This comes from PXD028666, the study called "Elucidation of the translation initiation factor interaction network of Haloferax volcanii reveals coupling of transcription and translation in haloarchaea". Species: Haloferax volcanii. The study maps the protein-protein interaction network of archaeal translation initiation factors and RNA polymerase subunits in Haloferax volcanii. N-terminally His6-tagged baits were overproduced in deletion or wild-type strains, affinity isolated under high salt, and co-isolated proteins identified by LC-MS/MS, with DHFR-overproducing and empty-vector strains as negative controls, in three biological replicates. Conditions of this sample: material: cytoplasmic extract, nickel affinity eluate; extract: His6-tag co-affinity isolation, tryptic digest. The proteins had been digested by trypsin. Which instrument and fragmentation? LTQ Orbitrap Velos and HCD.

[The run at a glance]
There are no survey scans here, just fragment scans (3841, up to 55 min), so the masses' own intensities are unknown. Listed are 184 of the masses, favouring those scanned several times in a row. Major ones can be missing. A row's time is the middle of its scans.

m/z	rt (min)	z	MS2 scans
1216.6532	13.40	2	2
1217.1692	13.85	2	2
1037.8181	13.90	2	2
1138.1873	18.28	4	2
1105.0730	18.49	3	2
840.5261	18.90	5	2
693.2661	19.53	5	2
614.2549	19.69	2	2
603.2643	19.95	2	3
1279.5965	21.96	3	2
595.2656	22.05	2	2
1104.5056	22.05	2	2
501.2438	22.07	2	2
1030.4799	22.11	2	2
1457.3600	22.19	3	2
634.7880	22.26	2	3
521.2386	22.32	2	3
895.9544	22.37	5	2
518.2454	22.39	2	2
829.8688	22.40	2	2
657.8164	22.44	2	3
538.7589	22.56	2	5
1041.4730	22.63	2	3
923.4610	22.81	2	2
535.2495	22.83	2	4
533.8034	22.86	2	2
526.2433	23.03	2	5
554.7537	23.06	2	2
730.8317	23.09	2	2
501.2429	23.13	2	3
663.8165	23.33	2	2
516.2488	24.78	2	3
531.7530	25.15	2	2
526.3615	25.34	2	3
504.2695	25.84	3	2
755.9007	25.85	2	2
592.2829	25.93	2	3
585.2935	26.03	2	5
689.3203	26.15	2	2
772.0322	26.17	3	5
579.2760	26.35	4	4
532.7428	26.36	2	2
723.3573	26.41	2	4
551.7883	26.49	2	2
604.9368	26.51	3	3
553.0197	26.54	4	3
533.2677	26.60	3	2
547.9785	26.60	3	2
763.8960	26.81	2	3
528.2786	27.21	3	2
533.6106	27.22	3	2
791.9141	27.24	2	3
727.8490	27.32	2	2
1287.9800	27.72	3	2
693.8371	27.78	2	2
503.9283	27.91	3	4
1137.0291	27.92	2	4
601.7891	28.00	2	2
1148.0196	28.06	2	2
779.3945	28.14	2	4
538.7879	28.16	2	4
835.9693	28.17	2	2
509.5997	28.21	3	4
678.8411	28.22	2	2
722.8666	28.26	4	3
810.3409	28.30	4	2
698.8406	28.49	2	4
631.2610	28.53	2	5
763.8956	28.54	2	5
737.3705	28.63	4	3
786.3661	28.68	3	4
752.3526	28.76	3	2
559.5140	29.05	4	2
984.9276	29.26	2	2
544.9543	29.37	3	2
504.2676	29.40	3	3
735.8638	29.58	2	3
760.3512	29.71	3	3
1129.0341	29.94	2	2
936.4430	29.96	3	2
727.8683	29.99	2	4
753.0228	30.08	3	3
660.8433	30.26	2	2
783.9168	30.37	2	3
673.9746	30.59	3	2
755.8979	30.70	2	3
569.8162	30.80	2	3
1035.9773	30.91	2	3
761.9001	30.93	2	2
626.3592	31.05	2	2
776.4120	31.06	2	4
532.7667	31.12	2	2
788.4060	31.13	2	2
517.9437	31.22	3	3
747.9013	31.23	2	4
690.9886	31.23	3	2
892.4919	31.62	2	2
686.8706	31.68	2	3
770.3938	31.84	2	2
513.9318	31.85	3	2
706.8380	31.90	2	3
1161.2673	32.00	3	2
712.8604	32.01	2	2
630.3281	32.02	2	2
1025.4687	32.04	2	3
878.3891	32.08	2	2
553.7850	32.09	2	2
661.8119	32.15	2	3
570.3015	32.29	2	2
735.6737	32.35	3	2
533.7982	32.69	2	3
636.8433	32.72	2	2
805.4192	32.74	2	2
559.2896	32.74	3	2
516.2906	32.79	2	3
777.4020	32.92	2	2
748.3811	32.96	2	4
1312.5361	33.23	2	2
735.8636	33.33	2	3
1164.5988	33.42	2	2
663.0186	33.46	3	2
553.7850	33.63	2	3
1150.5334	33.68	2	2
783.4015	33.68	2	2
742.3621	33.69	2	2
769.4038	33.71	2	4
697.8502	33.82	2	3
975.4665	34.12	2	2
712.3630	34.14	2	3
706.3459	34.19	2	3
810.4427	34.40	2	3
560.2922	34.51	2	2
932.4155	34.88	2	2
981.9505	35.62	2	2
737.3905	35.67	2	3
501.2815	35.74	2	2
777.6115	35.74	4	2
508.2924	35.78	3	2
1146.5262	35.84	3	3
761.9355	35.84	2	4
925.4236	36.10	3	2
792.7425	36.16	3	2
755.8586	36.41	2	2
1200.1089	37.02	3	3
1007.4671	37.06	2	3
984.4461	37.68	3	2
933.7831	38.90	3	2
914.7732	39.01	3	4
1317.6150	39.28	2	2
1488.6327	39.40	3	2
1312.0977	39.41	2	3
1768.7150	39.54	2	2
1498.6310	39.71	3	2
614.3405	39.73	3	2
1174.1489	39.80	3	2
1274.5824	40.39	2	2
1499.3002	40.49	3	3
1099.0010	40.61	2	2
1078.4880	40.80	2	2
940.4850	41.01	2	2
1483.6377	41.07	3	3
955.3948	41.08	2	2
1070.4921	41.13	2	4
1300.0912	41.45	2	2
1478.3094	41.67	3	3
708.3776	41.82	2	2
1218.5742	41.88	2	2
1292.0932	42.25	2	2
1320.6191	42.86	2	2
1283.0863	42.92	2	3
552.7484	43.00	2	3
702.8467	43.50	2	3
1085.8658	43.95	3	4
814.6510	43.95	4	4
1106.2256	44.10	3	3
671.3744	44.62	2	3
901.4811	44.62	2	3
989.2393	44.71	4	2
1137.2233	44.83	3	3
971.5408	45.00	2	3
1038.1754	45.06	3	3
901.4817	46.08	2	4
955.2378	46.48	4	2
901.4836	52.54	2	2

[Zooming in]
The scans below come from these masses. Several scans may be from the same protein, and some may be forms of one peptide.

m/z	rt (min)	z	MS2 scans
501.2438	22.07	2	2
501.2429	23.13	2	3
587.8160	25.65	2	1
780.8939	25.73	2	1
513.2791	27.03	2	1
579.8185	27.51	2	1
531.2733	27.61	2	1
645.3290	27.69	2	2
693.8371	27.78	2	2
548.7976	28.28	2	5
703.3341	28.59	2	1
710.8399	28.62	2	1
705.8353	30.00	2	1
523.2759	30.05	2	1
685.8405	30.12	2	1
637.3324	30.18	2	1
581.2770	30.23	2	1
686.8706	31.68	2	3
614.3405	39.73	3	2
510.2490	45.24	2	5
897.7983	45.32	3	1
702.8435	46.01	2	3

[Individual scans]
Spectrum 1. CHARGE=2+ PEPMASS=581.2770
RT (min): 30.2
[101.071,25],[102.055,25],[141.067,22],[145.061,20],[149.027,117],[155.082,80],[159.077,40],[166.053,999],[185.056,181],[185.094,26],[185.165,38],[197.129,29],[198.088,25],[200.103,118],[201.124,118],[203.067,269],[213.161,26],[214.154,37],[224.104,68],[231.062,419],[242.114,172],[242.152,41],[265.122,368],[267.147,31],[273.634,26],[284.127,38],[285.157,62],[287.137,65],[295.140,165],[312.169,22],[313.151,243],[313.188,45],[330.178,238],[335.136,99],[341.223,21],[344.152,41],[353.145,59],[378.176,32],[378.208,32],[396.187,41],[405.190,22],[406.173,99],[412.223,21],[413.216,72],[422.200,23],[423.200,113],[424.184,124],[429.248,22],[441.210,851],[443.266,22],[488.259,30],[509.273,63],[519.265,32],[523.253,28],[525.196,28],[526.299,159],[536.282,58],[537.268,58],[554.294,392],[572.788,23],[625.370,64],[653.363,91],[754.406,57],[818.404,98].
Explained peaks: 166.053 = y1+ +M(ox), 265.122 = y2+ +V, 378.208 = y3+ +I, 818.404 = y8+, 231.062 = b2+ +DD, 344.152 = b3+ +L, 102.055 = y1-CH4SO+, 201.124 = y2-CH4SO+, 754.406 = y8-CH4SO+, 203.067 = a2+, 224.104 = int PGS-H2O, 242.114 = int PGS, 287.137 = int SAQ, 313.151 = int PGSA, 313.188 = int AQI, 441.210 = int PGSAQ, 554.294 = int PGSAQI, 101.071 = immonium Q
Sequence: DDLPGSAQIVM(ox) (98%)
From: Dihydrofolate reductase HdrA (hdrA, P15093)

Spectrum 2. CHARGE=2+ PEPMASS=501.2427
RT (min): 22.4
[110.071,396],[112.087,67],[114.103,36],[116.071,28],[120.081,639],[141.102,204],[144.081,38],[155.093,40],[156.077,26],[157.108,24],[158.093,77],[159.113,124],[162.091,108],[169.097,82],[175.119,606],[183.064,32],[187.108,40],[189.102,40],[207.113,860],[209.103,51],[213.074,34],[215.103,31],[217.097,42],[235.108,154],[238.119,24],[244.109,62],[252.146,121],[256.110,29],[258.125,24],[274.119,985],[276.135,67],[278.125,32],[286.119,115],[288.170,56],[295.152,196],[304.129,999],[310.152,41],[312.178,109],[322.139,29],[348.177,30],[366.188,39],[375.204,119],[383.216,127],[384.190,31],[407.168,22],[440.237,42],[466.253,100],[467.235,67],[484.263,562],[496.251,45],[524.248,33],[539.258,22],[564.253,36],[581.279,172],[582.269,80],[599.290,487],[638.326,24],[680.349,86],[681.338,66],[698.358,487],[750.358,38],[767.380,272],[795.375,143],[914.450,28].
Explained peaks: 175.119 = y1+ +R, 312.178 = y2+ +H, 383.216 = y3+ +A, 484.263 = y4+ +T, 599.290 = y5+ +D, 698.358 = y6+ +V, 767.380 = y7+ +S(-h2o), 384.190 = y7++, 914.450 = y8+ +F, 235.108 = b2+ +SF, 304.129 = b3+ +S(-h2o), 157.108 = y1-H2O+, 158.093 = y1-NH3+, 295.152 = y2-NH3+, 366.188 = y3-NH3+, 466.253 = y4-H2O+, 467.235 = y4-NH3+, 581.279 = y5-H2O+, 582.269 = y5-NH3+, 680.349 = y6-H2O+, 681.338 = y6-NH3+, 750.358 = y7-NH3+, 217.097 = b2-H2O+, 286.119 = b3-H2O+, 207.113 = a2+, 276.135 = a3+, 141.102 = int S(-h2o)V-CO, 169.097 = int S(-h2o)V, 187.108 = int VD-CO, 209.103 = int AH, 215.103 = int VD, 310.152 = int TAH, 110.071 = immonium H, 112.087 = immonium R-NH3, 120.081 = immonium F
Sequence: SFS(-h2o)VDTAHR (85%); or something unlisted (15%)
From: Dihydrofolate reductase HdrA (hdrA, P15093)

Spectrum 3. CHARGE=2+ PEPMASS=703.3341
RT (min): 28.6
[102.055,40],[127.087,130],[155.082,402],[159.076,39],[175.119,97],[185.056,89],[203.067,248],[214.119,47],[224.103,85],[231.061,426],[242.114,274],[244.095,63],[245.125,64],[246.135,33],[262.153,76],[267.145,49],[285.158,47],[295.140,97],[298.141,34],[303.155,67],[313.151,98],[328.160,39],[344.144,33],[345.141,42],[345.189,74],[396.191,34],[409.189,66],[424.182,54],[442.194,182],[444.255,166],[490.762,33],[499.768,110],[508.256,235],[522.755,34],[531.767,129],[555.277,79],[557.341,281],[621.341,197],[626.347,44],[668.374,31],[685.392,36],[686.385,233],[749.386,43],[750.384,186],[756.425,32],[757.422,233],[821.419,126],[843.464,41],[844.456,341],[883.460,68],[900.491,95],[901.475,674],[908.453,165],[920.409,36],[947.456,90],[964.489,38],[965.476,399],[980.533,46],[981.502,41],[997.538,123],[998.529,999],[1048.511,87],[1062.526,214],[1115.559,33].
Relative to scan 1, this peptide measures about 244.11 Da heavier. Recurring here: scan 1's b2+ and b3+. Moved by the same mass: that scan's y8+ to 1062.526 (y10+ here).
Explained peaks: 175.119 = y1+ +R, 262.153 = y2+ +S, 409.189 = y3+ +M(ox), 508.256 = y4+ +V, 621.341 = y5+ +I, 750.384 = y6+ +Q(deam), 821.419 = y7+ +A, 908.453 = y8+ +S, 965.476 = y9+ +G, 1062.526 = y10+ +P, 531.767 = y10++, 231.061 = b2+ +DD, 344.144 = b3+ +L, 245.125 = y2-NH3+, 345.189 = y3-CH4SO+, 444.255 = y4-CH4SO+, 557.341 = y5-CH4SO+, 686.385 = y6-CH4SO+, 757.422 = y7-CH4SO+, 844.456 = y8-CH4SO+, 901.475 = y9-CH4SO+, 947.456 = y9-H2O+, 998.529 = y10-CH4SO+, 499.768 = y10-CH4SO++, 203.067 = a2+, 224.103 = int PGS-H2O, 242.114 = int PGS, 313.151 = int PGSA, 345.141 = int GSAQ(deam), 442.194 = int PGSAQ(deam), 555.277 = int PGSAQ(deam)I
Sequence: DDLPGSAQ(deam)IVM(ox)SR (99%)
From: Dihydrofolate reductase HdrA (hdrA, P15093)

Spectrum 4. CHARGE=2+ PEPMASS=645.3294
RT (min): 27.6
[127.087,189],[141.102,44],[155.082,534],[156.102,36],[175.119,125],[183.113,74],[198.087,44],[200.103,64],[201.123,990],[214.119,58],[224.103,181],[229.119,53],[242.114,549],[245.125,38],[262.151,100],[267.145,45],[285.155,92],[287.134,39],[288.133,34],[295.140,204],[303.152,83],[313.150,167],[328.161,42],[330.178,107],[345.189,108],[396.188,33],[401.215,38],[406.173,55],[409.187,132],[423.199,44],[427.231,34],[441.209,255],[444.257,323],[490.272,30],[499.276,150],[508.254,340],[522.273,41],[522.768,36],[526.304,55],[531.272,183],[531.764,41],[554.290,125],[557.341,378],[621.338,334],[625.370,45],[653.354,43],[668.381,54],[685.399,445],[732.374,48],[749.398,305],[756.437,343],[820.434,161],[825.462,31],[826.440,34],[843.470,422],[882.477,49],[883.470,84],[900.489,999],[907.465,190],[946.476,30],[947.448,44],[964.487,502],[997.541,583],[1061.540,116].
Against scan 3, the neutral mass is about 116.01 Da lighter. Shared peaks include scan 3's y1+, y2+, y3+, y4+ and y5+.
Explained peaks: 175.119 = y1+ +R, 262.151 = y2+ +S, 409.187 = y3+ +M(ox), 508.254 = y4+ +V, 621.338 = y5+ +I, 749.398 = y6+ +Q, 820.434 = y7+ +A, 907.465 = y8+ +S, 964.487 = y9+ +G, 1061.540 = y10+ +P, 531.272 = y10++, 229.119 = b2+ +DL, 245.125 = y2-NH3+, 345.189 = y3-CH4SO+, 444.257 = y4-CH4SO+, 557.341 = y5-CH4SO+, 685.399 = y6-CH4SO+, 732.374 = y6-NH3+, 756.437 = y7-CH4SO+, 843.470 = y8-CH4SO+, 900.489 = y9-CH4SO+, 946.476 = y9-H2O+, 997.541 = y10-CH4SO+, 499.276 = y10-CH4SO++, 522.273 = y10-H2O++, 201.123 = a2+, 224.103 = int PGS-H2O, 242.114 = int PGS, 287.134 = int SAQ, 313.150 = int PGSA, 441.209 = int PGSAQ, 554.290 = int PGSAQI
Sequence: DLPGSAQIVM(ox)SR (99%)
From: Dihydrofolate reductase HdrA (hdrA, P15093)

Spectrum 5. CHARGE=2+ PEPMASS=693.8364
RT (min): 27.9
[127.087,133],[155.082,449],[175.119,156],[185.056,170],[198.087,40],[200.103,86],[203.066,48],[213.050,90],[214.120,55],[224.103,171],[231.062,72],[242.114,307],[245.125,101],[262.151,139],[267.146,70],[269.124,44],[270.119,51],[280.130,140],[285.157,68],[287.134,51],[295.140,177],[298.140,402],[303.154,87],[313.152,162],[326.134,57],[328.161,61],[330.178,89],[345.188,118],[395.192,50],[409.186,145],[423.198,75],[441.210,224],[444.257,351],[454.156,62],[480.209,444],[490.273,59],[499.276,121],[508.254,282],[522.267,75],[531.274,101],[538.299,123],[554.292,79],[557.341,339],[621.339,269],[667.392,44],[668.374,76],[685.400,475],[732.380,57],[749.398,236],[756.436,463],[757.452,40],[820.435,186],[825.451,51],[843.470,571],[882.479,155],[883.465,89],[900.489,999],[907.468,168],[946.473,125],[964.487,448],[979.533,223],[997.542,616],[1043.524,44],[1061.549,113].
Explained peaks: 175.119 = y1+ +R, 262.151 = y2+ +S, 409.186 = y3+ +M(ox), 508.254 = y4+ +V, 621.339 = y5+ +I, 749.398 = y6+ +Q, 820.435 = y7+ +A, 907.468 = y8+ +S, 964.487 = y9+ +G, 1061.549 = y10+ +P, 531.274 = y10++, 213.050 = b2+ +D(-h2o)D, 326.134 = b3+ +L, 480.209 = b5+ +PG, 245.125 = y2-NH3+, 345.188 = y3-CH4SO+, 444.257 = y4-CH4SO+, 557.341 = y5-CH4SO+, 685.400 = y6-CH4SO+, 756.436 = y7-CH4SO+, 843.470 = y8-CH4SO+, 900.489 = y9-CH4SO+, 946.473 = y9-H2O+, 997.542 = y10-CH4SO+, 1043.524 = y10-H2O+, 499.276 = y10-CH4SO++, 522.267 = y10-H2O++, 185.056 = a2+, 298.140 = a3+, 224.103 = int PGS-H2O, 242.114 = int PGS, 269.124 = int SAQ-H2O, 287.134 = int SAQ, 313.152 = int PGSA, 441.210 = int PGSAQ, 554.292 = int PGSAQI
Sequence: D(-h2o)DLPGSAQIVM(ox)SR (45%); or DD(-h2o)LPGSAQIVM(ox)SR (45%); or something unlisted (10%)
Same sequence; the site is what is uncertain.
From: Dihydrofolate reductase HdrA (hdrA, P15093)

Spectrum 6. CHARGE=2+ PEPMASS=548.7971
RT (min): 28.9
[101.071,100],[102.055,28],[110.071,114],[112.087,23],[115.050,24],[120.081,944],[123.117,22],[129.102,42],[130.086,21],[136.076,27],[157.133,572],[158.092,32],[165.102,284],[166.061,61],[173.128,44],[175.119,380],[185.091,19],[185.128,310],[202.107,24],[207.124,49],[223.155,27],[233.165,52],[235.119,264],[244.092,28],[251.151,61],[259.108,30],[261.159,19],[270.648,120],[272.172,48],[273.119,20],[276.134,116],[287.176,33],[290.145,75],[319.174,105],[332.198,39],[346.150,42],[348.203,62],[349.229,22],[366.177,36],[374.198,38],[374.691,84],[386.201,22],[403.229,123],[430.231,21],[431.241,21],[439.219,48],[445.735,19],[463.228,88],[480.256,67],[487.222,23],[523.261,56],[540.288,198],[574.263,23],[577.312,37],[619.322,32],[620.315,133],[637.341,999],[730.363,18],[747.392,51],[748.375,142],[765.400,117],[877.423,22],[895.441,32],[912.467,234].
Explained peaks: 175.119 = y1+ +R, 290.145 = y2+ +D, 403.229 = y3+ +L, 540.288 = y4+ +H, 270.648 = y4++, 637.341 = y5+ +P, 319.174 = y5++, 765.400 = y6+ +Q, 912.467 = y7+ +F, 185.128 = b2+ +AL, 332.198 = b3+ +F, 158.092 = y1-NH3+, 273.119 = y2-NH3+, 386.201 = y3-NH3+, 523.261 = y4-NH3+, 620.315 = y5-NH3+, 747.392 = y6-H2O+, 748.375 = y6-NH3+, 374.198 = y6-H2O++, 374.691 = y6-NH3++, 895.441 = y7-NH3+, 157.133 = a2+, 207.124 = int PH-CO, 223.155 = int HL-CO, 233.165 = int LF-CO, 235.119 = int PH, 251.151 = int HL, 261.159 = int LF, 276.134 = int FQ, 348.203 = int PHL, 366.177 = int HLD, 463.228 = int PHLD, 101.071 = immonium Q, 110.071 = immonium H, 112.087 = immonium R-NH3, 120.081 = immonium F
Sequence: ALFQPHLDR (99%)
From: Dihydrofolate reductase HdrA (hdrA, P15093)

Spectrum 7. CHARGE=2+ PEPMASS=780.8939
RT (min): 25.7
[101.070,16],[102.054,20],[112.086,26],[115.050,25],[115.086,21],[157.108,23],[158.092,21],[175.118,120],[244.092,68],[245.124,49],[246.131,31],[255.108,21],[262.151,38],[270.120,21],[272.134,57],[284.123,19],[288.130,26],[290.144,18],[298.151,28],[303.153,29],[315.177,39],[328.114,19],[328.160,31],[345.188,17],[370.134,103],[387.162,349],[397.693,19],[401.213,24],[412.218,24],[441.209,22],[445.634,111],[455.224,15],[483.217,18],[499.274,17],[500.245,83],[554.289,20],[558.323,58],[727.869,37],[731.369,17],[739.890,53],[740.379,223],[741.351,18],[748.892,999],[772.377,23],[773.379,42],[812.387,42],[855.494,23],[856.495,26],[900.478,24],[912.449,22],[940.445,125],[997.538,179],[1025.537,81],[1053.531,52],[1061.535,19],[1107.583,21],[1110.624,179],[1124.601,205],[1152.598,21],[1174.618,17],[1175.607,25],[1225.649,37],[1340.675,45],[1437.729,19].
Relative to scan 4, the neutral mass is about 271.13 Da heavier. The peaks in common include that scan's y1+, y2+ and y10+. Shifted by that mass: that scan's b2+ to 500.245 (b4+ here).
Explained peaks: 175.118 = y1+ +R, 262.151 = y2+ +S, 1061.535 = y10+, 1174.618 = y11+ +L, 272.134 = b2+ +RD, 387.162 = b3+ +D, 500.245 = b4+ +L, 741.351 = b7+ +PGS, 812.387 = b8+ +A, 940.445 = b9+ +Q, 1053.531 = b10+ +I, 1152.598 = b11+ +V, 157.108 = y1-H2O+, 158.092 = y1-NH3+, 245.124 = y2-NH3+, 345.188 = y3-CH4SO+, 997.538 = y10-CH4SO+, 1110.624 = y11-CH4SO+, 1225.649 = y12-CH4SO+, 1340.675 = y13-CH4SO+, 255.108 = b2-NH3+, 370.134 = b3-NH3+, 483.217 = b4-NH3+, 397.693 = b8-H2O++, 912.449 = a9+, 1025.537 = a10+, 1124.601 = a11+, 748.892 = prec-CH4SO++, 772.377 = prec-NH3++, 441.209 = int PGSAQ, 554.289 = int PGSAQI, 101.070 = immonium Q, 112.086 = immonium R-NH3
Sequence: RDDLPGSAQIVM(ox)SR (99%)
From: Dihydrofolate reductase HdrA (hdrA, P15093)

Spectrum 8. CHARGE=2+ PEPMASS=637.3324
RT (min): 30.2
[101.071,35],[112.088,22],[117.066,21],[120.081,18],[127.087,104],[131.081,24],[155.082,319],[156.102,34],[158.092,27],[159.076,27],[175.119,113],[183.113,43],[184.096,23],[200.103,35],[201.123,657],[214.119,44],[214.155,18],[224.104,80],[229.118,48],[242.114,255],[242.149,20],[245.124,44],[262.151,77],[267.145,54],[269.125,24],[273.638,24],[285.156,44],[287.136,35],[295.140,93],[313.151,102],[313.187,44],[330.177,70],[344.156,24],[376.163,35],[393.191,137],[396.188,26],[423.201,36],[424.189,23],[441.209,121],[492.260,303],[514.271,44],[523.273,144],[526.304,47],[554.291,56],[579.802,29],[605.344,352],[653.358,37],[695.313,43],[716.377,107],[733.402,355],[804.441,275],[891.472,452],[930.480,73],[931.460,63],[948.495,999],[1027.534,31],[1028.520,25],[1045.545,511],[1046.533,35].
Against scan 4, the neutral mass is about 15.99 Da lighter. Shared peaks include scan 4's b2+, y1+ and y2+. Moved by the same mass: scan 4's y3+ to 393.191, y4+ to 492.260, y5+ to 605.344, y6+ to 733.402, y7+ to 804.441.
Explained peaks: 175.119 = y1+ +R, 262.151 = y2+ +S, 393.191 = y3+ +M, 492.260 = y4+ +V, 605.344 = y5+ +I, 733.402 = y6+ +Q, 804.441 = y7+ +A, 891.472 = y8+ +S, 948.495 = y9+ +G, 1045.545 = y10+ +P, 523.273 = y10++, 229.118 = b2+ +DL, 158.092 = y1-NH3+, 245.124 = y2-NH3+, 376.163 = y3-NH3+, 716.377 = y6-NH3+, 930.480 = y9-H2O+, 931.460 = y9-NH3+, 1027.534 = y10-H2O+, 1028.520 = y10-NH3+, 514.271 = y10-H2O++, 201.123 = a2+, 127.087 = int PG-CO, 131.081 = int SA-CO, 155.082 = int PG, 159.076 = int SA, 200.103 = int AQ, 214.155 = int QI-CO, 224.104 = int PGS-H2O, 242.114 = int PGS, 242.149 = int QI, 269.125 = int SAQ-H2O, 287.136 = int SAQ, 313.151 = int PGSA, 313.187 = int AQI, 344.156 = int GSAQ, 441.209 = int PGSAQ, 554.291 = int PGSAQI, 101.071 = immonium Q, 112.088 = immonium R-NH3
Sequence: DLPGSAQIVMSR (99%)
From: Dihydrofolate reductase HdrA (hdrA, P15093)

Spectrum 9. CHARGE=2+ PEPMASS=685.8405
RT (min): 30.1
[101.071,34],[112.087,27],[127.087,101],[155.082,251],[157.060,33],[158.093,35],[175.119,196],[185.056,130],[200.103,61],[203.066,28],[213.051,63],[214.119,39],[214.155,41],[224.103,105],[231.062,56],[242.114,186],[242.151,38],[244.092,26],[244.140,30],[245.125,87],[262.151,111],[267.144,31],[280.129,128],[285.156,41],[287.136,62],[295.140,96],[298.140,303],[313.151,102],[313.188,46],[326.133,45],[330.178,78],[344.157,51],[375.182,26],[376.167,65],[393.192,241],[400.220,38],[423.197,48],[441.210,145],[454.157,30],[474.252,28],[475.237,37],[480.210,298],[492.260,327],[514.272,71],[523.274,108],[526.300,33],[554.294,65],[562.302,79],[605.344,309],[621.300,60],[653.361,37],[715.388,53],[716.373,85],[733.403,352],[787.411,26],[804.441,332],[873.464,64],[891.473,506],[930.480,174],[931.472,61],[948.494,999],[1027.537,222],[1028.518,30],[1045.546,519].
Explained peaks: 175.119 = y1+ +R, 262.151 = y2+ +S, 393.192 = y3+ +M, 492.260 = y4+ +V, 605.344 = y5+ +I, 733.403 = y6+ +Q, 804.441 = y7+ +A, 891.473 = y8+ +S, 948.494 = y9+ +G, 1045.546 = y10+ +P, 523.274 = y10++, 213.051 = b2+ +D(-h2o)D, 326.133 = b3+ +L, 480.210 = b5+ +PG, 158.093 = y1-NH3+, 244.140 = y2-H2O+, 245.125 = y2-NH3+, 375.182 = y3-H2O+, 376.167 = y3-NH3+, 474.252 = y4-H2O+, 475.237 = y4-NH3+, 715.388 = y6-H2O+, 716.373 = y6-NH3+, 787.411 = y7-NH3+, 873.464 = y8-H2O+, 930.480 = y9-H2O+, 931.472 = y9-NH3+, 1027.537 = y10-H2O+, 1028.518 = y10-NH3+, 514.272 = y10-H2O++, 185.056 = a2+, 298.140 = a3+, 127.087 = int PG-CO, 155.082 = int PG, 200.103 = int AQ, 214.155 = int QI-CO, 224.103 = int PGS-H2O, 242.114 = int PGS, 242.151 = int QI, 287.136 = int SAQ, 313.151 = int PGSA, 313.188 = int AQI, 344.157 = int GSAQ, 400.220 = int SAQI, 441.210 = int PGSAQ, 554.294 = int PGSAQI, 101.071 = immonium Q, 112.087 = immonium R-NH3
Sequence: D(-h2o)DLPGSAQIVMSR (40%); or DD(-h2o)LPGSAQIVMSR (40%); or something unlisted (20%)
Same sequence; the site is what is uncertain.
From: Dihydrofolate reductase HdrA (hdrA, P15093)

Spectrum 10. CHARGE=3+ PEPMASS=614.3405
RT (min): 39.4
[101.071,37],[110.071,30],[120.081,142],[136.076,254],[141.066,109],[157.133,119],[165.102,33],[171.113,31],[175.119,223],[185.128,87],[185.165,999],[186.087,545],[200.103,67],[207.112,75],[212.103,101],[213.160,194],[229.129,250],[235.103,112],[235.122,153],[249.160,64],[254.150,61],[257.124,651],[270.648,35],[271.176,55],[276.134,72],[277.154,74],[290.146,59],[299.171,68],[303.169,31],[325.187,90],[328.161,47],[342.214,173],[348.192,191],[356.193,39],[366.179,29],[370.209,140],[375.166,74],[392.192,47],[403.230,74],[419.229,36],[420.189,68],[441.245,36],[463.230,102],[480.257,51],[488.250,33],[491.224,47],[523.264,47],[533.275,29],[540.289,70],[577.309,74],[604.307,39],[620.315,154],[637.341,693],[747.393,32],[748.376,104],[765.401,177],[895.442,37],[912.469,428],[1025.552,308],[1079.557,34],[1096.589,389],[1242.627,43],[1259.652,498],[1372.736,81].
Compared with scan 6, this peptide measures about 744.42 Da heavier. Shared peaks include scan 6's y1+, y2+, y3+, y4+, y4++, y5+, y6+ and y7+.
Explained peaks: 175.119 = y1+ +R, 290.146 = y2+ +D, 403.230 = y3+ +L, 540.289 = y4+ +H, 270.648 = y4++, 637.341 = y5+ +P, 765.401 = y6+ +Q, 912.469 = y7+ +F, 1025.552 = y8+ +L, 1096.589 = y9+ +A, 1259.652 = y10+ +Y, 1372.736 = y11+ +I, 213.160 = b2+ +VI, 523.264 = y4-NH3+, 620.315 = y5-NH3+, 747.393 = y6-H2O+, 748.376 = y6-NH3+, 895.442 = y7-NH3+, 1079.557 = y9-NH3+, 1242.627 = y10-NH3+, 185.165 = a2+, 157.133 = int AI-CO, 171.113 = int IG, 185.128 = int AI, 186.087 = int GGA, 200.103 = int GAA, 249.160 = int IY-CO, 257.124 = int GGAA, 276.134 = int FQ, 277.154 = int IY, 299.171 = int IGGA, 348.192 = int AIY, 366.179 = int HLD, 419.229 = int AAIY, 463.230 = int PHLD, 101.071 = immonium Q, 110.071 = immonium H, 120.081 = immonium F, 136.076 = immonium Y
Sequence: VIGGAAIYALFQPHLDR (99%)
From: Dihydrofolate reductase HdrA (hdrA, P15093)

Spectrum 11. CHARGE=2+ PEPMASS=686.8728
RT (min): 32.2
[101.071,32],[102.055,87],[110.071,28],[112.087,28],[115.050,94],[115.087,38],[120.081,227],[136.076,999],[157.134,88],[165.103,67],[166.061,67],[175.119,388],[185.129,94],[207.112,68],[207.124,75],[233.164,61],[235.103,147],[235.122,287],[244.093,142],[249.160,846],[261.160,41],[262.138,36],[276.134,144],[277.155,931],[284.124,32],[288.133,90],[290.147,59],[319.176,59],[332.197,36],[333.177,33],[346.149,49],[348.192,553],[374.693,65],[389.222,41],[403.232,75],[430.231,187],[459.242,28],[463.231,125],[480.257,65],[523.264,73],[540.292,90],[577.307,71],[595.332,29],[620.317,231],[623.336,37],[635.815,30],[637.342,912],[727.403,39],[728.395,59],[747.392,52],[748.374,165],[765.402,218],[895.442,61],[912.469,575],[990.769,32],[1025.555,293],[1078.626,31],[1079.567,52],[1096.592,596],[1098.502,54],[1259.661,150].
Compared with scan 6, the neutral mass is about 276.15 Da heavier. The peaks in common include scan 6's y1+, y2+, y3+, y4+, y5+, y5++, y6+ and y7+.
Explained peaks: 175.119 = y1+ +R, 290.147 = y2+ +D, 403.232 = y3+ +L, 540.292 = y4+ +H, 637.342 = y5+ +P, 319.176 = y5++, 765.402 = y6+ +Q, 912.469 = y7+ +F, 1025.555 = y8+ +L, 1096.592 = y9+ +A, 1259.661 = y10+ +Y, 277.155 = b2+ +IY, 348.192 = b3+ +A, 523.264 = y4-NH3+, 620.317 = y5-NH3+, 747.392 = y6-H2O+, 748.374 = y6-NH3+, 374.693 = y6-NH3++, 895.442 = y7-NH3+, 1079.567 = y9-NH3+, 249.160 = a2+, 157.134 = int AL-CO, 185.129 = int AL, 207.124 = int PH-CO, 233.164 = int LF-CO, 235.122 = int PH, 261.160 = int LF, 276.134 = int FQ, 332.197 = int ALF, 389.222 = int LFQ, 463.231 = int PHLD, 101.071 = immonium Q, 110.071 = immonium H, 112.087 = immonium R-NH3, 120.081 = immonium F, 136.076 = immonium Y
Sequence: IYALFQPHLDR (99%)
From: Dihydrofolate reductase HdrA (hdrA, P15093)

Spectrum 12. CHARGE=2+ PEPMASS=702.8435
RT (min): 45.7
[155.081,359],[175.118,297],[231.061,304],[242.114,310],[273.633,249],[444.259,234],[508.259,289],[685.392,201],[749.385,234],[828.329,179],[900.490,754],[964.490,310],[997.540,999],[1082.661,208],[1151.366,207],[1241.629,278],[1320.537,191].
Compared with scan 3, the neutral mass is about 0.98 Da lighter. Shared peaks include scan 3's b2+, y1+ and y4+. Shifted by that mass: scan 3's y6+ to 749.385, y9+ to 964.490.
Explained peaks: 175.118 = y1+ +R, 508.259 = y4+ +VM(ox)S, 749.385 = y6+ +QI, 964.490 = y9+ +GSA, 231.061 = b2+ +DD, 444.259 = y4-CH4SO+, 900.490 = y9-CH4SO+, 997.540 = y10-CH4SO+, 242.114 = int PGS
Sequence: DDLPGSAQIVM(ox)SR (90%)
From: Dihydrofolate reductase HdrA (hdrA, P15093)

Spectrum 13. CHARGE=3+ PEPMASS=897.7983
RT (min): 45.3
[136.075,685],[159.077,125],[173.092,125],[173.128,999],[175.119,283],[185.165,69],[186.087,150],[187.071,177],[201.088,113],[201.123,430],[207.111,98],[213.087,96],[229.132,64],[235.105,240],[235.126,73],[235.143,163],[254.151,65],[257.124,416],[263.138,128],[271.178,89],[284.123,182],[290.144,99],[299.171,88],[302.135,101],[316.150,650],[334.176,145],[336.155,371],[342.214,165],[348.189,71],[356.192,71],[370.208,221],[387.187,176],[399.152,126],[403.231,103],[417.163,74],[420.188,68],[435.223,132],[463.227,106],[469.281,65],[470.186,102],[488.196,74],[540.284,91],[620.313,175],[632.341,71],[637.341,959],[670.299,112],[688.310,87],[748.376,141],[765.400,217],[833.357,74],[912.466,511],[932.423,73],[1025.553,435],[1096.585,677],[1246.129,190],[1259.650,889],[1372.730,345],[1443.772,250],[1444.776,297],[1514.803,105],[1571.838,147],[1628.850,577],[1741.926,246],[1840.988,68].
Against scan 10, the neutral mass is about 850.37 Da heavier. Recurring here: scan 10's y4+, y5+, y6+, y7+, y8+, y9+, y10+ and y11+.
Explained peaks: 175.119 = y1+ +R, 290.144 = y2+ +D, 403.231 = y3+ +L, 540.284 = y4+ +H, 637.341 = y5+ +P, 765.400 = y6+ +Q, 912.466 = y7+ +F, 1025.553 = y8+ +L, 1096.585 = y9+ +A, 1259.650 = y10+ +Y, 1372.730 = y11+ +I, 1443.772 = y12+ +A, 1514.803 = y13+ +A, 1571.838 = y14+ +G, 1628.850 = y15+ +G, 1741.926 = y16+ +I, 1840.988 = y17+ +V, 1246.129 = y23++, 201.123 = b2+ +SL, 316.150 = b3+ +D, 387.187 = b4+ +A, 688.310 = b7+ +ETA, 620.313 = y5-NH3+, 748.376 = y6-NH3+, 670.299 = b7-H2O+, 833.357 = b8-H2O+, 932.423 = b9-H2O+, 173.128 = a2+, 159.077 = int DA-CO, 173.092 = int TA, 186.087 = int GGA, 187.071 = int DA, 201.088 = int AE, 207.111 = int AY-CO, 235.105 = int AY, 235.143 = int YV-CO, 257.124 = int GGAA, 263.138 = int YV, 284.123 = int AET-H2O, 299.171 = int IGGA, 302.135 = int AET, 334.176 = int AYV, 336.155 = int TAY, 348.189 = int AIY, 417.163 = int DAET, 435.223 = int TAYV, 463.227 = int PHLD, 136.075 = immonium Y, 1444.776 = y12+ isotope
Sequence: SLDAETAYVIGGAAIYALFQPHLDR (99%)
From: Dihydrofolate reductase HdrA (hdrA, P15093)

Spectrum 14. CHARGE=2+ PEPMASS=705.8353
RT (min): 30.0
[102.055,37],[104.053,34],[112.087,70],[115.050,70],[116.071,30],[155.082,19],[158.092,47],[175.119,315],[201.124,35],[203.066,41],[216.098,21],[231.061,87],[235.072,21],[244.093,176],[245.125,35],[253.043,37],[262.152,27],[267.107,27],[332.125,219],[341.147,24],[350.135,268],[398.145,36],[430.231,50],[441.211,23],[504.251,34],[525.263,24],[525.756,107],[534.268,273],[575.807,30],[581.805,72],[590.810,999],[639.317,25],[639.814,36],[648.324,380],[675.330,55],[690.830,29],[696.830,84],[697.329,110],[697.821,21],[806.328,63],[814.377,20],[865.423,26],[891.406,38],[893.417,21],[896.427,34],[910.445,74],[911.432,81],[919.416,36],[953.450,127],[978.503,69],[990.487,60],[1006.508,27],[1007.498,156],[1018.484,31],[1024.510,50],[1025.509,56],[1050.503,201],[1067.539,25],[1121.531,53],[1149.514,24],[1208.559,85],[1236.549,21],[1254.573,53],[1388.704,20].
Explained peaks: none
Sequence: no reliable match

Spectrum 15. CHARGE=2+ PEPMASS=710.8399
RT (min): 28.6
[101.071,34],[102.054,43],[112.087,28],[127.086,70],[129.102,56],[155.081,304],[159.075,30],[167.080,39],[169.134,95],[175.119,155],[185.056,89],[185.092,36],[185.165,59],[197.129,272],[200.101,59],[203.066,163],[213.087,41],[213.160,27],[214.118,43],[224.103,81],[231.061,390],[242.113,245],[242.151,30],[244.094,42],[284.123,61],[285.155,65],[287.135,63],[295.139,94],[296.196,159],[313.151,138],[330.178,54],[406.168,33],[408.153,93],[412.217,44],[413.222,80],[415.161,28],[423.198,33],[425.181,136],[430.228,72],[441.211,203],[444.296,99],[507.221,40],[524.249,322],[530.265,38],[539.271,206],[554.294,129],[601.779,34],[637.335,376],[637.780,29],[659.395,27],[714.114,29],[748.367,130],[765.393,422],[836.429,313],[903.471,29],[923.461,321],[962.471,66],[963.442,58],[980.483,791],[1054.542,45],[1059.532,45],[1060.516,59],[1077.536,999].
Against scan 12, this peptide measures about 15.99 Da heavier. Recurring here: scan 12's b2+ and y1+. Moved by the same mass: scan 12's y4+ to 524.249, y6+ to 765.393, y9+ to 980.483.
Explained peaks: 175.119 = y1+ +R, 425.181 = y3+ +M(diox)S, 524.249 = y4+ +V, 637.335 = y5+ +I, 765.393 = y6+ +Q, 836.429 = y7+ +A, 923.461 = y8+ +S, 980.483 = y9+ +G, 1077.536 = y10+ +P, 539.271 = y10++, 231.061 = b2+ +DD, 408.153 = y3-NH3+, 507.221 = y4-NH3+, 748.367 = y6-NH3+, 962.471 = y9-H2O+, 1059.532 = y10-H2O+, 1060.516 = y10-NH3+, 530.265 = y10-H2O++, 203.066 = a2+, 127.086 = int PG-CO, 155.081 = int PG, 159.075 = int SA, 185.165 = int IV-CO, 200.101 = int AQ, 213.160 = int IV, 224.103 = int PGS-H2O, 242.113 = int PGS, 242.151 = int QI, 287.135 = int SAQ, 313.151 = int PGSA, 441.211 = int PGSAQ, 554.294 = int PGSAQI, 101.071 = immonium Q, 112.087 = immonium R-NH3
Sequence: DDLPGSAQIVM(diox)SR (85%); or something unlisted (15%)
From: Dihydrofolate reductase HdrA (hdrA, P15093)

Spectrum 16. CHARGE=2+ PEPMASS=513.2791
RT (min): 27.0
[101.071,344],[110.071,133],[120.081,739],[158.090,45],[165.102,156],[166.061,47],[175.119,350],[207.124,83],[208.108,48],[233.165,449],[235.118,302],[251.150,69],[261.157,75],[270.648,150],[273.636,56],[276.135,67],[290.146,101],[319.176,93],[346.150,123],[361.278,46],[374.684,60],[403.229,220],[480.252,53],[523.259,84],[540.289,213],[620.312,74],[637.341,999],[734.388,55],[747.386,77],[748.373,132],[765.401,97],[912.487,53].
Compared with scan 6, this peptide measures about 71.04 Da lighter. The peaks in common include scan 6's y1+, y2+, y3+, y4+, y4++, y5+, y5++ and y6+. Moved by the same mass: scan 6's b3+ to 261.157 (b2+ here).
Explained peaks: 175.119 = y1+ +R, 290.146 = y2+ +D, 403.229 = y3+ +L, 540.289 = y4+ +H, 270.648 = y4++, 637.341 = y5+ +P, 319.176 = y5++, 765.401 = y6+ +Q, 261.157 = b2+ +LF, 158.090 = y1-NH3+, 523.259 = y4-NH3+, 620.312 = y5-NH3+, 747.386 = y6-H2O+, 748.373 = y6-NH3+, 233.165 = a2+, 207.124 = int PH-CO, 235.118 = int PH, 251.150 = int HL, 276.135 = int FQ, 101.071 = immonium Q, 110.071 = immonium H, 120.081 = immonium F
Sequence: LFQPHLDR (99%)
From: Dihydrofolate reductase HdrA (hdrA, P15093)

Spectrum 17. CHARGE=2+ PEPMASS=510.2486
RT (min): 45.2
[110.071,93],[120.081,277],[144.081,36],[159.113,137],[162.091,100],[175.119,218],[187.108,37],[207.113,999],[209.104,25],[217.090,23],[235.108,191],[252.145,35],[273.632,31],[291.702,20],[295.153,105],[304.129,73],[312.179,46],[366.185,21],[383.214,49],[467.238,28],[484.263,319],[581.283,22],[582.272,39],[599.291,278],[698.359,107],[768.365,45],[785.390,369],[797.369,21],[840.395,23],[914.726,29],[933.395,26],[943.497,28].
Compared with scan 2, this peptide measures about 18.01 Da heavier. The peaks in common include scan 2's b2+, y1+, y2+, y3+, y4+, y5+ and y6+. Moved by the same mass: scan 2's y7+ to 785.390.
Explained peaks: 175.119 = y1+ +R, 312.179 = y2+ +H, 383.214 = y3+ +A, 484.263 = y4+ +T, 599.291 = y5+ +D, 698.359 = y6+ +V, 785.390 = y7+ +S, 235.108 = b2+ +SF, 295.153 = y2-NH3+, 366.185 = y3-NH3+, 467.238 = y4-NH3+, 581.283 = y5-H2O+, 768.365 = y7-NH3+, 304.129 = b3-H2O+, 207.113 = a2+, 159.113 = int SV-CO, 187.108 = int SV, 209.104 = int AH, 110.071 = immonium H, 120.081 = immonium F
Sequence: SFSVDTAHR (99%)
From: Dihydrofolate reductase HdrA (hdrA, P15093)

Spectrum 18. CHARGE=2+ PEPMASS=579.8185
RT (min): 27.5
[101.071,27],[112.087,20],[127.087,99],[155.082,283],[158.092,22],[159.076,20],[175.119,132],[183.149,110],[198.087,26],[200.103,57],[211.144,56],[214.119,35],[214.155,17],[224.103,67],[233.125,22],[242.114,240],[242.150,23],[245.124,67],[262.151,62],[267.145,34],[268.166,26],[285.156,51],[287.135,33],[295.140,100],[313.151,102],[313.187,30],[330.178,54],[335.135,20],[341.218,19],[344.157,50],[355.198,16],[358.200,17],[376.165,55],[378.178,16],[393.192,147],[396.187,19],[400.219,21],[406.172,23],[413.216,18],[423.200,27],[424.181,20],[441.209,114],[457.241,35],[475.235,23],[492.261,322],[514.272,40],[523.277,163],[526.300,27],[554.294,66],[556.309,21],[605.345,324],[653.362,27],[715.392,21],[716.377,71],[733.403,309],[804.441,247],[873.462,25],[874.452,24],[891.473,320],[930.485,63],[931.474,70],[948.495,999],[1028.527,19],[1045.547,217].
Against scan 8, the neutral mass is about 115.03 Da lighter. Shared peaks include scan 8's y4+, y5+, y6+, y7+, y8+, y9+, y10+ and y10++.
Explained peaks: 175.119 = y1+ +R, 262.151 = y2+ +S, 393.192 = y3+ +M, 492.261 = y4+ +V, 605.345 = y5+ +I, 733.403 = y6+ +Q, 804.441 = y7+ +A, 891.473 = y8+ +S, 948.495 = y9+ +G, 1045.547 = y10+ +P, 523.277 = y10++, 211.144 = b2+ +LP, 268.166 = b3+ +G, 355.198 = b4+ +S, 554.294 = b6+ +AQ, 158.092 = y1-NH3+, 245.124 = y2-NH3+, 376.165 = y3-NH3+, 475.235 = y4-NH3+, 715.392 = y6-H2O+, 716.377 = y6-NH3+, 358.200 = y6-H2O++, 873.462 = y8-H2O+, 874.452 = y8-NH3+, 930.485 = y9-H2O+, 931.474 = y9-NH3+, 1028.527 = y10-NH3+, 514.272 = y10-H2O++, 183.149 = a2+, 526.300 = a6+, 127.087 = int PG-CO, 155.082 = int PG, 159.076 = int SA, 200.103 = int AQ, 214.155 = int QI-CO, 224.103 = int PGS-H2O, 242.114 = int PGS, 242.150 = int QI, 287.135 = int SAQ, 313.151 = int PGSA, 313.187 = int AQI, 341.218 = int QIV, 344.157 = int GSAQ, 400.219 = int SAQI, 441.209 = int PGSAQ, 101.071 = immonium Q, 112.087 = immonium R-NH3
Sequence: LPGSAQIVMSR (99%)
From: Dihydrofolate reductase HdrA (hdrA, P15093)

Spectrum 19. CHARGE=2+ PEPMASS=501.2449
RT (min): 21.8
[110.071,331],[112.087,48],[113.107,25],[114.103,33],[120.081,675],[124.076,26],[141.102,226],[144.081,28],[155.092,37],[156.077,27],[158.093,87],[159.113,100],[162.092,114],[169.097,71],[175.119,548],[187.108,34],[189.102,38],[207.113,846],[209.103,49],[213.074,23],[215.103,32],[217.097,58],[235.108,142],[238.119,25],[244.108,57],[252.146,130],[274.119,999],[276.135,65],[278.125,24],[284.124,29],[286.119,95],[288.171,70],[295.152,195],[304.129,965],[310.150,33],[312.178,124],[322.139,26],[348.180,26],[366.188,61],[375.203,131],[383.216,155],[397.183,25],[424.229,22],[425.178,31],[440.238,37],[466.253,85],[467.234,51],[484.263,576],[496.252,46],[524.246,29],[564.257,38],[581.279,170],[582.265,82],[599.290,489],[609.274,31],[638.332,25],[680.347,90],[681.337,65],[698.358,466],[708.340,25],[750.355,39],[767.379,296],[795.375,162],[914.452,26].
The same precursor as scan 2. Recurring here: that scan's y1+, y2+, y3+, y4+, y5+, y6+, y7+ and y8+.
Explained peaks: 175.119 = y1+ +R, 312.178 = y2+ +H, 383.216 = y3+ +A, 484.263 = y4+ +T, 599.290 = y5+ +D, 698.358 = y6+ +V, 767.379 = y7+ +S(-h2o), 914.452 = y8+ +F, 235.108 = b2+ +SF, 304.129 = b3+ +S(-h2o), 158.093 = y1-NH3+, 295.152 = y2-NH3+, 366.188 = y3-NH3+, 466.253 = y4-H2O+, 467.234 = y4-NH3+, 581.279 = y5-H2O+, 582.265 = y5-NH3+, 680.347 = y6-H2O+, 681.337 = y6-NH3+, 750.355 = y7-NH3+, 217.097 = b2-H2O+, 286.119 = b3-H2O+, 207.113 = a2+, 276.135 = a3+, 141.102 = int S(-h2o)V-CO, 169.097 = int S(-h2o)V, 187.108 = int VD-CO, 209.103 = int AH, 215.103 = int VD, 284.124 = int S(-h2o)VD, 310.150 = int TAH, 425.178 = int DTAH, 110.071 = immonium H, 112.087 = immonium R-NH3, 120.081 = immonium F
Sequence: SFS(-h2o)VDTAHR (90%)
From: Dihydrofolate reductase HdrA (hdrA, P15093)

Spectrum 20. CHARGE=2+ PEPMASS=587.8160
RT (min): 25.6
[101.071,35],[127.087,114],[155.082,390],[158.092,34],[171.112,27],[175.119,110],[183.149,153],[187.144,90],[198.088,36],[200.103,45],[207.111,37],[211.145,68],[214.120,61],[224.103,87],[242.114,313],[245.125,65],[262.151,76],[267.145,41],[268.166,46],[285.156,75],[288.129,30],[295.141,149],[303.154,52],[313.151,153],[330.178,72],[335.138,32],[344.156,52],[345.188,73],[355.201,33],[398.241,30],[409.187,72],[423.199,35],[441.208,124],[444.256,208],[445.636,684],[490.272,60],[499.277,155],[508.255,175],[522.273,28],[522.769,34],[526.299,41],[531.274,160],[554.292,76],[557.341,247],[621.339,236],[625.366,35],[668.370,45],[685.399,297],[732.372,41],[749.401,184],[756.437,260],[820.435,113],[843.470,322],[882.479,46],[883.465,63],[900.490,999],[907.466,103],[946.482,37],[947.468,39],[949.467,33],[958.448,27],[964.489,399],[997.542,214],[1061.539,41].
Compared with scan 18, the neutral mass is about 16.00 Da heavier. Recurring here: scan 18's b2+, b3+, b4+, b6+, y1+ and y2+. Moved by the same mass: that scan's y3+ to 409.187, y4+ to 508.255, y5+ to 621.339, y6+ to 749.401, y7+ to 820.435.
Explained peaks: 175.119 = y1+ +R, 262.151 = y2+ +S, 409.187 = y3+ +M(ox), 508.255 = y4+ +V, 621.339 = y5+ +I, 749.401 = y6+ +Q, 820.435 = y7+ +A, 907.466 = y8+ +S, 964.489 = y9+ +G, 1061.539 = y10+ +P, 531.274 = y10++, 211.145 = b2+ +LP, 268.166 = b3+ +G, 355.201 = b4+ +S, 554.292 = b6+ +AQ, 158.092 = y1-NH3+, 245.125 = y2-NH3+, 345.188 = y3-CH4SO+, 444.256 = y4-CH4SO+, 557.341 = y5-CH4SO+, 685.399 = y6-CH4SO+, 732.372 = y6-NH3+, 756.437 = y7-CH4SO+, 843.470 = y8-CH4SO+, 900.490 = y9-CH4SO+, 946.482 = y9-H2O+, 947.468 = y9-NH3+, 997.542 = y10-CH4SO+, 499.277 = y10-CH4SO++, 522.273 = y10-H2O++, 183.149 = a2+, 526.299 = a6+, 224.103 = int PGS-H2O, 242.114 = int PGS, 313.151 = int PGSA, 344.156 = int GSAQ, 441.208 = int PGSAQ, 101.071 = immonium Q
Sequence: LPGSAQIVM(ox)SR (99%)
From: Dihydrofolate reductase HdrA (hdrA, P15093)

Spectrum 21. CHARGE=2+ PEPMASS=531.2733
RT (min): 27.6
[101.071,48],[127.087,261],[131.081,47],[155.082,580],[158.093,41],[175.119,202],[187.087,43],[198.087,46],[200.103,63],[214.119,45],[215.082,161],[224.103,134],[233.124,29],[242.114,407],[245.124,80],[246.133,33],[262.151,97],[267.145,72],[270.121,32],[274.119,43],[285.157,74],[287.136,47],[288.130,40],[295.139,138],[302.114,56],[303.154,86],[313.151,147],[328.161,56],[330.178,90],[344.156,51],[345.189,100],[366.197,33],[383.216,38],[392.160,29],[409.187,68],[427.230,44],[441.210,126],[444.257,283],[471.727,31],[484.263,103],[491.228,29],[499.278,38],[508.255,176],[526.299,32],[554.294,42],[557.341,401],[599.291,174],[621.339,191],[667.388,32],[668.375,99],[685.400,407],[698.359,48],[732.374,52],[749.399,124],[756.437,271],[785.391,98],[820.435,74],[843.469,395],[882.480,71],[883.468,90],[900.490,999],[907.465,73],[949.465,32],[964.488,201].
Compared with scan 20, the neutral mass is about 113.09 Da lighter. The peaks in common include scan 20's y2+, y3+, y4+, y5+, y6+, y7+, y8+ and y9+. Shifted by that mass: that scan's b3+ to 155.082 (b2+ here), b4+ to 242.114 (b3+ here), b6+ to 441.210 (b5+ here).
Explained peaks: 175.119 = y1+ +R, 262.151 = y2+ +S, 409.187 = y3+ +M(ox), 508.255 = y4+ +V, 621.339 = y5+ +I, 749.399 = y6+ +Q, 820.435 = y7+ +A, 907.465 = y8+ +S, 964.488 = y9+ +G, 155.082 = b2+ +PG, 242.114 = b3+ +S, 313.151 = b4+ +A, 441.210 = b5+ +Q, 554.294 = b6+ +I, 158.093 = y1-NH3+, 245.124 = y2-NH3+, 345.189 = y3-CH4SO+, 392.160 = y3-NH3+, 444.257 = y4-CH4SO+, 491.228 = y4-NH3+, 557.341 = y5-CH4SO+, 685.400 = y6-CH4SO+, 732.374 = y6-NH3+, 366.197 = y6-H2O++, 756.437 = y7-CH4SO+, 843.469 = y8-CH4SO+, 900.490 = y9-CH4SO+, 224.103 = b3-H2O+, 295.139 = b4-H2O+, 127.087 = a2+, 214.119 = a3+, 285.157 = a4+, 526.299 = a6+, 499.278 = prec-CH4SO++, 200.103 = int AQ, 287.136 = int SAQ, 344.156 = int GSAQ, 101.071 = immonium Q
Sequence: PGSAQIVM(ox)SR (99%)
From: Dihydrofolate reductase HdrA (hdrA, P15093)

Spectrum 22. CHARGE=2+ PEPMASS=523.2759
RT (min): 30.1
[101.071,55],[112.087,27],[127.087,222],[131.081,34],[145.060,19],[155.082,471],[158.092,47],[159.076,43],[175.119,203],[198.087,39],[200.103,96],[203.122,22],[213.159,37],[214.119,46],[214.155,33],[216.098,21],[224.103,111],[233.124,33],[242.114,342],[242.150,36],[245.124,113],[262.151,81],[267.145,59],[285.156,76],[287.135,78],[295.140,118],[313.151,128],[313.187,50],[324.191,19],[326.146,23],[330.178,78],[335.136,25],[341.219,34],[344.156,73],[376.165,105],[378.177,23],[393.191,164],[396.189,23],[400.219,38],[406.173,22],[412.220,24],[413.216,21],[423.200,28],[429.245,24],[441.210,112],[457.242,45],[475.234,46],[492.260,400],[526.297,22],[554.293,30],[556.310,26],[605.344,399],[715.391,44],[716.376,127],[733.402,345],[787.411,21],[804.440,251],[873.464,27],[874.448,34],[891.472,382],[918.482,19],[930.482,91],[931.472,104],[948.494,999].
Relative to scan 21, this peptide measures about 15.99 Da lighter. Recurring here: that scan's b2+, b3+, b4+, b5+, b6+, y1+ and y2+. Moved by the same mass: scan 21's y3+ to 393.191, y4+ to 492.260, y5+ to 605.344, y6+ to 733.402, y7+ to 804.440.
Explained peaks: 175.119 = y1+ +R, 262.151 = y2+ +S, 393.191 = y3+ +M, 492.260 = y4+ +V, 605.344 = y5+ +I, 733.402 = y6+ +Q, 804.440 = y7+ +A, 891.472 = y8+ +S, 948.494 = y9+ +G, 155.082 = b2+ +PG, 242.114 = b3+ +S, 313.151 = b4+ +A, 441.210 = b5+ +Q, 554.293 = b6+ +I, 158.092 = y1-NH3+, 245.124 = y2-NH3+, 376.165 = y3-NH3+, 475.234 = y4-NH3+, 715.391 = y6-H2O+, 716.376 = y6-NH3+, 787.411 = y7-NH3+, 873.464 = y8-H2O+, 874.448 = y8-NH3+, 930.482 = y9-H2O+, 931.472 = y9-NH3+, 224.103 = b3-H2O+, 295.140 = b4-H2O+, 423.200 = b5-H2O+, 127.087 = a2+, 214.119 = a3+, 285.156 = a4+, 413.216 = a5+, 526.297 = a6+, 131.081 = int SA-CO, 145.060 = int GS, 159.076 = int SA, 198.087 = int GSA-H2O, 200.103 = int AQ, 213.159 = int IV, 214.155 = int QI-CO, 216.098 = int GSA, 242.150 = int QI, 287.135 = int SAQ, 313.187 = int AQI, 341.219 = int QIV, 344.156 = int GSAQ, 400.219 = int SAQI, 101.071 = immonium Q, 112.087 = immonium R-NH3
Sequence: PGSAQIVMSR (99%)
From: Dihydrofolate reductase HdrA (hdrA, P15093)

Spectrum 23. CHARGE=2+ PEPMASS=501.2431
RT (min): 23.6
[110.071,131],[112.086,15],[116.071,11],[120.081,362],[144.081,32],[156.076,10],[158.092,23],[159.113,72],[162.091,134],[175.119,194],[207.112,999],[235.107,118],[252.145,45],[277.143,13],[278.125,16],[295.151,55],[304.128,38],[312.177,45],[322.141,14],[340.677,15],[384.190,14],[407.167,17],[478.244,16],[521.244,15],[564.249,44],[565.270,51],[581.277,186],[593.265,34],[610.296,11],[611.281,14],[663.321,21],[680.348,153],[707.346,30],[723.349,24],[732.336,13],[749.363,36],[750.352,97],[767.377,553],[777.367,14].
The same precursor as scan 2. A modification may sit on another residue here, which would move the fragments between the two sites. Recurring here: scan 2's b2+, y1+, y2+, y7+ and y7++.
Explained peaks: 175.119 = y1+ +R, 312.177 = y2+ +H, 581.277 = y5+ +D(-h2o)TA, 680.348 = y6+ +V, 340.677 = y6++, 767.377 = y7+ +S, 384.190 = y7++, 235.107 = b2+ +SF, 322.141 = b3+ +S, 158.092 = y1-NH3+, 295.151 = y2-NH3+, 564.249 = y5-NH3+, 663.321 = y6-NH3+, 749.363 = y7-H2O+, 750.352 = y7-NH3+, 304.128 = b3-H2O+, 207.112 = a2+, 407.167 = int D(-h2o)TAH, 110.071 = immonium H, 112.086 = immonium R-NH3, 120.081 = immonium F
Sequence: SFSVD(-h2o)TAHR (65%); or SFSVDT(-h2o)AHR (25%)
Same sequence; the site is what is uncertain.
From: Dihydrofolate reductase HdrA (hdrA, P15093)

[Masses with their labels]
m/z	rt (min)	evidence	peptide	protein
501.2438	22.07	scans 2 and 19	SFS(-h2o)VDTAHR	hdrA
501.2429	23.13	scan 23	SFSVD(-h2o)TAHR (site uncertain)	hdrA
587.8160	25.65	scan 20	LPGSAQIVM(ox)SR	hdrA
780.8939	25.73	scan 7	RDDLPGSAQIVM(ox)SR	hdrA
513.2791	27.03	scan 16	LFQPHLDR	hdrA
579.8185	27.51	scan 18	LPGSAQIVMSR	hdrA
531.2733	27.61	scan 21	PGSAQIVM(ox)SR	hdrA
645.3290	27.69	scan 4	DLPGSAQIVM(ox)SR	hdrA
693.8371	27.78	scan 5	D(-h2o)DLPGSAQIVM(ox)SR (site uncertain)	hdrA
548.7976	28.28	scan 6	ALFQPHLDR	hdrA
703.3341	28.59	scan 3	DDLPGSAQ(deam)IVM(ox)SR	hdrA
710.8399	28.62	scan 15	DDLPGSAQIVM(diox)SR	hdrA
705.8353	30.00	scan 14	unassigned	-
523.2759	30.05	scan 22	PGSAQIVMSR	hdrA
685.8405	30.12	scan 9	D(-h2o)DLPGSAQIVMSR (site uncertain)	hdrA
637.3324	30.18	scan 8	DLPGSAQIVMSR	hdrA
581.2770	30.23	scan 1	DDLPGSAQIVM(ox)	hdrA
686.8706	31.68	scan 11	IYALFQPHLDR	hdrA
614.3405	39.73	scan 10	VIGGAAIYALFQPHLDR	hdrA
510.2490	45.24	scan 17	SFSVDTAHR	hdrA
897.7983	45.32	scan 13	SLDAETAYVIGGAAIYALFQPHLDR	hdrA
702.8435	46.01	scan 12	DDLPGSAQIVM(ox)SR	hdrA

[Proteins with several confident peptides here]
- Scans 1, 2, 3, 4, 5, 6, 7, 8, 9, 10, 11, 12, 13, 15, 16, 17, 18, 19, 20, 21, 22 and 23: 12 peptides of Dihydrofolate reductase HdrA (hdrA, P15093). These scans cover residues 53-66, 70-78 and 91-115 of its 162 residues.